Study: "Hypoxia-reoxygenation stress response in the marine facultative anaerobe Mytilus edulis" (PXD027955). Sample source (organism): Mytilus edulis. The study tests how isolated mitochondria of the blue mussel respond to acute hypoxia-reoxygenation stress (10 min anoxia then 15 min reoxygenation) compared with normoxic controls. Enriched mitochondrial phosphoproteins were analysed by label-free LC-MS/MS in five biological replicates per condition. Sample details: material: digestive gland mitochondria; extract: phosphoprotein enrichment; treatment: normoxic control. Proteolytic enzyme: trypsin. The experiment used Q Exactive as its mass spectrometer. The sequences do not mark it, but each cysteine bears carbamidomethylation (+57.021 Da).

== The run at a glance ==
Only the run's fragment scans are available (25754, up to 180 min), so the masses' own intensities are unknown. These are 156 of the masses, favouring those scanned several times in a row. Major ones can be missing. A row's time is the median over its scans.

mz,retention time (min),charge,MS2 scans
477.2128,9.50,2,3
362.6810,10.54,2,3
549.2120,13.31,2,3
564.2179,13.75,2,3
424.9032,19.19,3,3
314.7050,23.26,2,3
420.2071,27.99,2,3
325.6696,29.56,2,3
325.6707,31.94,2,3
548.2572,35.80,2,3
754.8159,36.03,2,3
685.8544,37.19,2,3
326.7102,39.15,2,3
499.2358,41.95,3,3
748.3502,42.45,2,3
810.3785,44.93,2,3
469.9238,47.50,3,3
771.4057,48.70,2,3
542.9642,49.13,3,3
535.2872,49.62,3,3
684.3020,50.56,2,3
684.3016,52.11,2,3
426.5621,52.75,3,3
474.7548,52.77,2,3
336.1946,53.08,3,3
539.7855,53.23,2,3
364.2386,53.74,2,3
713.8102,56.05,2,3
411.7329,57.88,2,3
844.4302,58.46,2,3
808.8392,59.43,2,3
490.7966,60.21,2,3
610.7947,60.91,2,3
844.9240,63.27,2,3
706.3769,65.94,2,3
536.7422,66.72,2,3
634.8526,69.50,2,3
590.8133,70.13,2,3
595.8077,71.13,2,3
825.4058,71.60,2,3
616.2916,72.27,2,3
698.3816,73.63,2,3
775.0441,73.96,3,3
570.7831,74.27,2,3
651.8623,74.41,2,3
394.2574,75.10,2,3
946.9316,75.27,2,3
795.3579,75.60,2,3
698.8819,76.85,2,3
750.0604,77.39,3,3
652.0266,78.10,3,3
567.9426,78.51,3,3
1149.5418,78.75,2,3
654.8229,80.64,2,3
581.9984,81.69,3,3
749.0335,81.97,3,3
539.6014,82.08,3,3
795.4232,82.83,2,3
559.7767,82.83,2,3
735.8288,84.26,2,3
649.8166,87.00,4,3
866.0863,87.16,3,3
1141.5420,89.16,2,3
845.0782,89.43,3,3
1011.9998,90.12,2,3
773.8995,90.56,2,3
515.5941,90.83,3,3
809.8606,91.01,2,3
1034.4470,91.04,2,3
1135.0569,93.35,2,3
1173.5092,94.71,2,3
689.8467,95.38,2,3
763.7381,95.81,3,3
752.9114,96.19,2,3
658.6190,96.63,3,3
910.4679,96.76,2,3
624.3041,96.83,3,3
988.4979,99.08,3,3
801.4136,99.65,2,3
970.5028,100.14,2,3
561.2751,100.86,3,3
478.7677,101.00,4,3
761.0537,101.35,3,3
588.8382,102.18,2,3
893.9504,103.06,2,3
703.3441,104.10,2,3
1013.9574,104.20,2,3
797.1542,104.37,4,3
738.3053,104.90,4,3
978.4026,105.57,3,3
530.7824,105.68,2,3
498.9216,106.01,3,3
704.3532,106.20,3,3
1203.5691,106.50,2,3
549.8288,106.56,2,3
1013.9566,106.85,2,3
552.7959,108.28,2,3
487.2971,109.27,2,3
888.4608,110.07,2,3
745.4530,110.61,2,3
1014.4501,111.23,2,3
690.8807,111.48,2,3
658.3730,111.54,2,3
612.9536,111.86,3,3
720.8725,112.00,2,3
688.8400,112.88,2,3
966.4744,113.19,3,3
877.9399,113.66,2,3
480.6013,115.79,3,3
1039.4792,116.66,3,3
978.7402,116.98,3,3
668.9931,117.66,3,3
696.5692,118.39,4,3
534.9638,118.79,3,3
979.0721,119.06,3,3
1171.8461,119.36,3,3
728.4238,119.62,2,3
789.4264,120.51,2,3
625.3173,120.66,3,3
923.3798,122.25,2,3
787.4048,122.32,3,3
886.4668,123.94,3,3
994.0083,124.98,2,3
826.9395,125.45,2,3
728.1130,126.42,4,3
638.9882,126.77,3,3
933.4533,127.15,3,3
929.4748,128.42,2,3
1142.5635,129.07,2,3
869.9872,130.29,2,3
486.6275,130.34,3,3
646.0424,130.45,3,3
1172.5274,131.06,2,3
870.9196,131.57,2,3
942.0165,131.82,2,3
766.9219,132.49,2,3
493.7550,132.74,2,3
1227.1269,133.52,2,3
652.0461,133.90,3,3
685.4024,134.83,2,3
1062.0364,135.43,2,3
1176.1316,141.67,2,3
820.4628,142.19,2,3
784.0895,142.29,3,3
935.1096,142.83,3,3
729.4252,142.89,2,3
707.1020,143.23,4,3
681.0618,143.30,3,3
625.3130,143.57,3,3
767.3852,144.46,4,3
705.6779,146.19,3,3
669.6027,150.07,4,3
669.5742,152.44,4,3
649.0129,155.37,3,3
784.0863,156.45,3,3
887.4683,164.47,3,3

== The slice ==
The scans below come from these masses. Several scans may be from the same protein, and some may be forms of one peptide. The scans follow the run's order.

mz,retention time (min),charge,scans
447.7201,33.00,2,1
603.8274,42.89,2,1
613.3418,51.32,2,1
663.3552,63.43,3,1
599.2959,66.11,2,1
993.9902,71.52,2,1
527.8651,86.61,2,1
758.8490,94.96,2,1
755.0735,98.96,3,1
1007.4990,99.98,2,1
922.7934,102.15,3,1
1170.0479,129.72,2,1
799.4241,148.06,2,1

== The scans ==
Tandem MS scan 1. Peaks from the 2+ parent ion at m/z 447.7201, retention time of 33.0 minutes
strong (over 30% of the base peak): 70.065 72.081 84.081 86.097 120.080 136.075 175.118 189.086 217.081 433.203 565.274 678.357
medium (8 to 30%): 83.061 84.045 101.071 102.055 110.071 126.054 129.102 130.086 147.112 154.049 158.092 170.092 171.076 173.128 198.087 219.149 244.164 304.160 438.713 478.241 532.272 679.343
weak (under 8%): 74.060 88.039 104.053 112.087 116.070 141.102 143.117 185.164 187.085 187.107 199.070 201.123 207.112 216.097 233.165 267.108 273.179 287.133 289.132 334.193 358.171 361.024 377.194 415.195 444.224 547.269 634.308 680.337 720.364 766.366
Top hit: SEISTAMR (prob. 90%)
From: ANK (MEDL_67026, A0A8S3VL63)
Peak annotations: 74.060 -> imm. T, 84.045 -> imm. E-H2O, 86.097 -> imm. L/I, 102.055 -> imm. E, 104.053 -> imm. M, 112.087 -> imm. R-NH3, 158.092 -> y1-NH3, 175.118 -> y1, 189.086 -> a2, 199.070 -> b2-H2O, 217.081 -> b2, 289.132 -> y2-NH3, 377.194 -> y3, 438.713 -> parent-H2O^2, 478.241 -> y4, 547.269 -> y5-H2O, 565.274 -> y5, 678.357 -> y6

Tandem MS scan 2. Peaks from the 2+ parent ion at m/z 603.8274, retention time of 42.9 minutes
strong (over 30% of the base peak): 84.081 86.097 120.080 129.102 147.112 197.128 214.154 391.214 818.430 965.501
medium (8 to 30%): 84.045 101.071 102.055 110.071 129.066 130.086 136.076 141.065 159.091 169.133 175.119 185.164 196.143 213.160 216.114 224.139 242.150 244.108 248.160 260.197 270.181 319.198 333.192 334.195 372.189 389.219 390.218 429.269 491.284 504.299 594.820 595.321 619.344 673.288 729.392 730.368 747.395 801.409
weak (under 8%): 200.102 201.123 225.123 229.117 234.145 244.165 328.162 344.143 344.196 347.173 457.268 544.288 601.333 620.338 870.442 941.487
Top hit: QLFAQQTAATK (prob. 99%)
From: DAB2 (MEDL_3082, A0A8S3PY17)
Peak annotations: 84.045 -> imm. Q-NH3, 84.081 -> imm. K-NH3, 86.097 -> imm. L/I, 101.071 -> a1, 120.080 -> imm. F, 129.102 -> y1-H2O, 130.086 -> y1-NH3, 147.112 -> y1, 200.102 -> int(AQ), 214.154 -> a2, 224.139 -> b2-H2O, 225.123 -> b2-NH3, 242.150 -> b2, 248.160 -> y2, 319.198 -> y3, 328.162 -> int(AQQ), 347.173 -> int(FAQ), 372.189 -> b3-NH3, 389.219 -> b3, 491.284 -> y5, 594.820 -> parent-H2O^2, 595.321 -> parent-NH3^2, 601.333 -> y6-H2O, 619.344 -> y6, 729.392 -> y7-H2O, 730.368 -> y7-NH3, 747.395 -> y7, 801.409 -> y8-NH3, 818.430 -> y8, 870.442 -> b8-H2O, 941.487 -> b9-H2O, 965.501 -> y9

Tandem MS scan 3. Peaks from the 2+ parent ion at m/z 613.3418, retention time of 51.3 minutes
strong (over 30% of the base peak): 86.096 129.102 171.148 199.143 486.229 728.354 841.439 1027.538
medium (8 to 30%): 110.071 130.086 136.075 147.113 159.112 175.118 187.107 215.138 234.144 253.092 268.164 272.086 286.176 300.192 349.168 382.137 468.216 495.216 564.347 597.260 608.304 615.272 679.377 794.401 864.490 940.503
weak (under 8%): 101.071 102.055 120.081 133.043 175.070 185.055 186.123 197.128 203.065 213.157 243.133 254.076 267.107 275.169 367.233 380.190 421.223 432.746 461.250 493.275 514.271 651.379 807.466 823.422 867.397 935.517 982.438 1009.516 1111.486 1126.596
Top hit: VVSVLLEHDSK (prob. 99%)
From: ANK (MEDL_67026, A0A8S3VL63)
Peak annotations: 86.096 -> imm. L/I, 102.055 -> imm. E, 110.071 -> imm. H, 129.102 -> y1-H2O, 130.086 -> y1-NH3, 147.113 -> y1, 159.112 -> int(VS-CO), 171.148 -> a2, 175.070 -> int(DS-CO), 185.055 -> int(DS-H2O), 187.107 -> int(VS), 199.143 -> b2, 203.065 -> int(DS), 213.157 -> int(VL), 215.138 -> int(LE-CO), 234.144 -> y2, 243.133 -> int(LE), 253.092 -> int(HD), 267.107 -> int(EH), 268.164 -> b3-H2O, 286.176 -> b3, 300.192 -> int(SVL), 349.168 -> y3, 367.233 -> b4-H2O, 380.190 -> int(LEH), 382.137 -> int(EHD), 421.223 -> y7^2, 468.216 -> y4-H2O, 486.229 -> y4, 493.275 -> int(LLEH), 495.216 -> int(LEHD), 514.271 -> y9^2, 597.260 -> y5-H2O, 615.272 -> y5, 728.354 -> y6, 823.422 -> y7-H2O, 841.439 -> y7, 940.503 -> y8, 1027.538 -> y9, 1126.596 -> y10

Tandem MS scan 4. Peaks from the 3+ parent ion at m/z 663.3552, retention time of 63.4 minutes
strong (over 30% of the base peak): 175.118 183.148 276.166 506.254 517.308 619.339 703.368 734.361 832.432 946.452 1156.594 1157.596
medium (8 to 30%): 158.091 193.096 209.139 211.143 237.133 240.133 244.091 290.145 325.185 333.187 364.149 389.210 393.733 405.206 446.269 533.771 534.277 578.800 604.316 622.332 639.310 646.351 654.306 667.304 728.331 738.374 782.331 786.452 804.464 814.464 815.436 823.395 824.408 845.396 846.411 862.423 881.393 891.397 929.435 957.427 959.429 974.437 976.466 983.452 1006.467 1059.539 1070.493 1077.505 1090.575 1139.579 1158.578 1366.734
Top hit: EKLNHPLPLNEGEALASR (prob. 99%)
From: ANK (MEDL_67026, A0A8S3VL63)
Peak annotations: 158.091 -> y1-NH3, 175.118 -> y1, 183.148 -> int(PL-CO), 211.143 -> int(PL), 240.133 -> b2-H2O, 244.091 -> int(NE), 325.185 -> int(PLN), 333.187 -> y3, 446.269 -> y4, 517.308 -> y5, 578.800 -> y11^2, 604.316 -> b5-H2O, 622.332 -> b5, 646.351 -> y6, 703.368 -> y7, 814.464 -> b7-H2O, 815.436 -> b7-NH3, 832.432 -> y8, 929.435 -> y9-NH3, 946.452 -> y9, 1059.539 -> y10, 1139.579 -> y11-NH3, 1156.594 -> y11, 1157.596 -> y11 iso1, 1366.734 -> y13

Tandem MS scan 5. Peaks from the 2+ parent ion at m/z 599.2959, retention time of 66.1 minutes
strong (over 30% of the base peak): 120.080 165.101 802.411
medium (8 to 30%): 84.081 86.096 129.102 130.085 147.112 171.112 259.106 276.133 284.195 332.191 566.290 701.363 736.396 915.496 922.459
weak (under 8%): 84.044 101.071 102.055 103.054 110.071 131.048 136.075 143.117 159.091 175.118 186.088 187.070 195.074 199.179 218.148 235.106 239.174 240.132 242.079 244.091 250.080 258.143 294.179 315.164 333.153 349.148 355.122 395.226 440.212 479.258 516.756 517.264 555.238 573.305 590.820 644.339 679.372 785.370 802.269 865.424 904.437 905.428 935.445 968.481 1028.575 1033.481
Top hit: FQGEGISFNAK (prob. 99%)
From: DAB2 (MEDL_3082, A0A8S3PY17)
Peak annotations: 84.044 -> imm. E-H2O, 84.081 -> imm. K-NH3, 86.096 -> imm. L/I, 101.071 -> imm. Q, 102.055 -> imm. E, 120.080 -> imm. F, 129.102 -> y1-H2O, 130.085 -> y1-NH3, 143.117 -> int(GI-CO), 147.112 -> y1, 171.112 -> int(GI), 186.088 -> int(QG), 187.070 -> int(GE), 218.148 -> y2, 235.106 -> int(SF), 240.132 -> int(GIS-H2O), 244.091 -> int(GEG), 258.143 -> int(GIS), 259.106 -> b2-NH3, 276.133 -> b2, 315.164 -> y3-NH3, 332.191 -> y3, 333.153 -> b3, 349.148 -> int(SFN), 479.258 -> y4, 516.756 -> y10-H2O^2, 566.290 -> y5, 679.372 -> y6, 736.396 -> y7, 904.437 -> y9-H2O, 905.428 -> y9-NH3, 922.459 -> y9

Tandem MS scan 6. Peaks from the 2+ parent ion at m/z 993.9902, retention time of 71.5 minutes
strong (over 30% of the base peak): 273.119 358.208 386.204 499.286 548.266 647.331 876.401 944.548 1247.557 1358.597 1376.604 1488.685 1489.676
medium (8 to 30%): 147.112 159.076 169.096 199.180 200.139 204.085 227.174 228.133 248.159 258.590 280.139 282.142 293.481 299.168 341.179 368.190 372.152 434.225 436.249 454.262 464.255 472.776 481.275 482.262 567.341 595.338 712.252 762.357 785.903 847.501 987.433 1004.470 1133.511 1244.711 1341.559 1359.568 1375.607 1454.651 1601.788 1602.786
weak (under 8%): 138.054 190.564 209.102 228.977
Top hit: SANLLLQNEQNDVNGETK (prob. 99%)
From: ANK (MEDL_67026, A0A8S3VL63)
Peak annotations: 147.112 -> y1, 159.076 -> b2, 199.180 -> int(LL-CO), 200.139 -> int(NL-CO), 227.174 -> int(LL), 228.133 -> int(NL), 248.159 -> y2, 273.119 -> b3, 299.168 -> int(ANL), 358.208 -> a4, 368.190 -> b4-H2O, 372.152 -> int(QNE), 386.204 -> b4, 434.225 -> y4, 481.275 -> b5-H2O, 482.262 -> b5-NH3, 499.286 -> b5, 548.266 -> y5, 595.338 -> b6-NH3, 647.331 -> y6, 762.357 -> y7, 876.401 -> y8, 987.433 -> y9-NH3, 1004.470 -> y9, 1133.511 -> y10, 1247.557 -> y11, 1358.597 -> y12-NH3, 1375.607 -> y12, 1488.685 -> y13, 1489.676 -> y13 iso1, 1601.788 -> y14, 1602.786 -> y14 iso1

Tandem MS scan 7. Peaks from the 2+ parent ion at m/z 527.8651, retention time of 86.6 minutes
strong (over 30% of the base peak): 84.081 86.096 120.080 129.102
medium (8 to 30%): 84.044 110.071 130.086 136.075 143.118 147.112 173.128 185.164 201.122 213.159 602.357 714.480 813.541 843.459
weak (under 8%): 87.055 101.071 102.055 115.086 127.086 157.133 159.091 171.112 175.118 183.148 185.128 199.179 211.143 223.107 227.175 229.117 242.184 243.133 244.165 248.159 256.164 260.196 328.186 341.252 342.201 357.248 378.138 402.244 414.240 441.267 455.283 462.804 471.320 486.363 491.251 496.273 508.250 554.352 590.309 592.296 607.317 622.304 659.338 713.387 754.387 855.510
Top hit: IKVVELLLK (prob. 99%)
From: ANK (MEDL_67026, A0A8S3VL63)
Peak annotations: 84.044 -> imm. E-H2O, 84.081 -> imm. K-NH3, 86.096 -> imm. L/I, 102.055 -> imm. E, 129.102 -> y1-H2O, 130.086 -> y1-NH3, 147.112 -> y1, 242.184 -> b2, 260.196 -> y2, 328.186 -> int(VVE), 341.252 -> b3, 342.201 -> int(VEL), 441.267 -> int(VVEL), 455.283 -> int(VELL), 462.804 -> y8-NH3^2, 471.320 -> y8^2, 486.363 -> y4, 714.480 -> y6, 813.541 -> y7

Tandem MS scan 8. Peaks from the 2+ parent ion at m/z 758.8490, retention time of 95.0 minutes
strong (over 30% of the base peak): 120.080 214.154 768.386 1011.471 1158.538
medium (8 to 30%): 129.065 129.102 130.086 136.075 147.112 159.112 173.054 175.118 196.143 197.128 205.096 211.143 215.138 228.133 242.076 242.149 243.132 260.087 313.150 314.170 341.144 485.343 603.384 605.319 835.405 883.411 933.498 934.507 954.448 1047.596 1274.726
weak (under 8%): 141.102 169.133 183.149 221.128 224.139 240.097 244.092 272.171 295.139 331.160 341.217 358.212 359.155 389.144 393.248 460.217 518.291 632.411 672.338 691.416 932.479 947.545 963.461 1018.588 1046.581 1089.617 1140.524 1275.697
Top hit: GDSVFGADYSTLER (prob. 99%)
From: ANK (MEDL_67026, A0A8S3VL63)
Peak annotations: 120.080 -> imm. F, 129.065 -> int(GA), 136.075 -> imm. Y, 173.054 -> b2, 175.118 -> y1, 197.128 -> int(TL-H2O), 205.096 -> int(FG), 215.138 -> int(TL), 242.076 -> b3-H2O, 243.132 -> int(LE), 244.092 -> int(GAD), 260.087 -> b3, 331.160 -> a4, 341.144 -> b4-H2O, 359.155 -> b4, 518.291 -> y4, 605.319 -> y5, 768.386 -> y6, 883.411 -> y7, 954.448 -> y8, 1011.471 -> y9, 1140.524 -> y10-H2O, 1158.538 -> y10
Likely also present: QIVQINESPLFVK (2+), giving 147.112 -> y1, 242.149 -> b2, 341.217 -> b3, 393.248 -> y3, 603.384 -> y5, 933.498 -> y8, 1046.581 -> y9

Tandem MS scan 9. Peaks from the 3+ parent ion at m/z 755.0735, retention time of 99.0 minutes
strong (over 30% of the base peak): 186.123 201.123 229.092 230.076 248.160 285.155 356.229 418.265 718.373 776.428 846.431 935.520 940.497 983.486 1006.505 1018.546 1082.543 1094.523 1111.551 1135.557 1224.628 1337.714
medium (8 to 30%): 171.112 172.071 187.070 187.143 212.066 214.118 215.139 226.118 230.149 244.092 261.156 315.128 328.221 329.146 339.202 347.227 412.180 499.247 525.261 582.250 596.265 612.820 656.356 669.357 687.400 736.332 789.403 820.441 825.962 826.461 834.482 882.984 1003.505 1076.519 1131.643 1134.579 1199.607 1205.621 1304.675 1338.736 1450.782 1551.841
Top hit: LGNVDNVTLLLQHGANADAVTK (prob. 99%)
From: ANK (MEDL_67026, A0A8S3VL63)
Peak annotations: 171.112 -> b2, 172.071 -> int(GN), 186.123 -> int(NV-CO), 187.070 -> int(AD), 187.143 -> int(TL-CO), 201.123 -> y4-NH3^2, 214.118 -> int(NV), 215.139 -> int(TL), 230.076 -> int(DN), 230.149 -> y2-H2O, 248.160 -> y2, 285.155 -> b3, 328.221 -> int(TLL), 329.146 -> int(NVD), 347.227 -> y3, 418.265 -> y4, 499.247 -> b5, 596.265 -> b6-NH3, 612.820 -> y12^2, 669.357 -> y13^2, 718.373 -> y7, 776.428 -> y15^2, 789.403 -> y8, 825.962 -> y16^2, 826.461 -> y16^2 iso1, 846.431 -> y9, 882.984 -> y17^2, 940.497 -> y18^2, 983.486 -> y10, 1094.523 -> y11-NH3, 1111.551 -> y11, 1224.628 -> y12, 1337.714 -> y13, 1450.782 -> y14, 1551.841 -> y15

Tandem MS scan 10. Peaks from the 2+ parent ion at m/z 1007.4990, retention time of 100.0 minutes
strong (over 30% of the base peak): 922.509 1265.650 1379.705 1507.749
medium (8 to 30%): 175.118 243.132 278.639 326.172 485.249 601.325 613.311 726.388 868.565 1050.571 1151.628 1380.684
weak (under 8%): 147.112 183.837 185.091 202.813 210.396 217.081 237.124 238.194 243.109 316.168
Top hit: LETYQNNTQPVLQYFR (prob. 99%)
From: GTP:AMP phosphotransferase, mitochondrial (MEDL_46075, A0A8S3TQ79)
Peak annotations: 175.118 -> y1, 243.109 -> int(QN), 243.132 -> b2, 326.172 -> b3-H2O, 485.249 -> y3, 613.311 -> y4, 726.388 -> y5, 922.509 -> y7, 1050.571 -> y8, 1151.628 -> y9, 1265.650 -> y10, 1379.705 -> y11, 1507.749 -> y12

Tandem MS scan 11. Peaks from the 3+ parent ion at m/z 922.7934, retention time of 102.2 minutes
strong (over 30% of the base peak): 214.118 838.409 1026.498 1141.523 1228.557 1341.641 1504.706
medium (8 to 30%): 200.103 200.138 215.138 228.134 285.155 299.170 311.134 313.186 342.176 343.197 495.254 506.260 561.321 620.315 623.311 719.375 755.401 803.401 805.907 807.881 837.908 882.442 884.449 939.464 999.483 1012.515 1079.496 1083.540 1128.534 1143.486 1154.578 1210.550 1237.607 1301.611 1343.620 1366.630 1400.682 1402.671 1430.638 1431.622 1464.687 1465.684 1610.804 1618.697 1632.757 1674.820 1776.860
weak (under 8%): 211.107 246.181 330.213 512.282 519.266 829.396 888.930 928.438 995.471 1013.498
Top hit: VNVQAQFGFTPLYM(ox)AAQEGHSEVVK (prob. 99%)
From: ANK (MEDL_67026, A0A8S3VL63)
Peak annotations: 214.118 -> b2, 246.181 -> y2, 299.170 -> int(VQA), 313.186 -> b3, 342.176 -> int(NVQ), 495.254 -> b5-NH3, 512.282 -> b5, 561.321 -> y5, 623.311 -> b6-NH3, 755.401 -> y7, 805.907 -> y15-CH4SO^2, 829.396 -> y15-NH3^2, 837.908 -> y15^2, 838.409 -> y15^2 iso1, 884.449 -> y8, 995.471 -> y9-NH3, 1012.515 -> y9, 1083.540 -> y10, 1154.578 -> y11, 1237.607 -> y12-CH4SO, 1301.611 -> y12, 1400.682 -> y13-CH4SO, 1464.687 -> y13, 1465.684 -> y13 iso1, 1610.804 -> y15-CH4SO, 1674.820 -> y15

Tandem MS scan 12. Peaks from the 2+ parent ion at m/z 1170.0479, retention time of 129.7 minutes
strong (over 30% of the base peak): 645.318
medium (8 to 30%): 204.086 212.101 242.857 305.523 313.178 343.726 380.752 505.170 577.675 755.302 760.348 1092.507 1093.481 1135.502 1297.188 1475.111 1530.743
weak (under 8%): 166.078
Top hit: NQM(ox)DIATTLLEFNADPNAESK as its M+1 isotope (prob. 55%)
From: ANK (MEDL_67026, A0A8S3VL63), if the peptide is right
Peak annotations: 212.101 -> int(PN), 505.170 -> b4, 645.318 -> y6, 760.348 -> y7, 1092.507 -> y10, 1530.743 -> y14-H2O

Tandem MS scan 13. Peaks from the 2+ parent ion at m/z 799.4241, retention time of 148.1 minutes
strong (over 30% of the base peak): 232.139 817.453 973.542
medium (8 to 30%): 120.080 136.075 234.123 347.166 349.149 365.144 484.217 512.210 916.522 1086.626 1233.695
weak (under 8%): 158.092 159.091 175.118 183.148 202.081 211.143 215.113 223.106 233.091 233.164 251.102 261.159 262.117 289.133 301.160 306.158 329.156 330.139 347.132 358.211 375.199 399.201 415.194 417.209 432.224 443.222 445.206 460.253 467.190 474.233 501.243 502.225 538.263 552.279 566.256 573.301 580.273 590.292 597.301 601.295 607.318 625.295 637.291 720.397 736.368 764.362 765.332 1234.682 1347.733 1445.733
Top hit: no reliable match

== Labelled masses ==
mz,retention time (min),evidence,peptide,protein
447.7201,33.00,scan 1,SEISTAMR,ANK (A0A8S3VL63)
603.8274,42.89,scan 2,QLFAQQTAATK,DAB2 (A0A8S3PY17)
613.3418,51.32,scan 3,VVSVLLEHDSK,ANK (A0A8S3VL63)
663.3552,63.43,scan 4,EKLNHPLPLNEGEALASR,ANK (A0A8S3VL63)
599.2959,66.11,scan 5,FQGEGISFNAK,DAB2 (A0A8S3PY17)
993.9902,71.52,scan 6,SANLLLQNEQNDVNGETK,ANK (A0A8S3VL63)
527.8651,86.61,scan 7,IKVVELLLK,ANK (A0A8S3VL63)
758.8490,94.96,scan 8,GDSVFGADYSTLER,ANK (A0A8S3VL63)
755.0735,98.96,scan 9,LGNVDNVTLLLQHGANADAVTK,ANK (A0A8S3VL63)
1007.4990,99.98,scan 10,LETYQNNTQPVLQYFR,"GTP:AMP phosphotransferase, mitochondrial (A0A8S3TQ79)"
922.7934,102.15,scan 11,VNVQAQFGFTPLYM(ox)AAQEGHSEVVK,ANK (A0A8S3VL63)
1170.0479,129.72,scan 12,NQM(ox)DIATTLLEFNADPNAESK as its M+1 isotope (uncertain),"ANK (A0A8S3VL63), if the peptide is right"
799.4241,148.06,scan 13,unknown,-

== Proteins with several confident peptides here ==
- Scans 1, 3, 4, 6, 7, 8, 9 and 11: 8 peptides of ANK (MEDL_67026, A0A8S3VL63). These scans cover residues 116-140, 171-181, 200-217, 407-415, 503-524, 963-970, 1005-1018 and 1244-1261 of its 1274 residues. Scan 12 may belong here too.
- Scans 2 and 5: 2 peptides of DAB2 (MEDL_3082, A0A8S3PY17). These scans cover residues 57-67 and 540-550 of its 864 residues.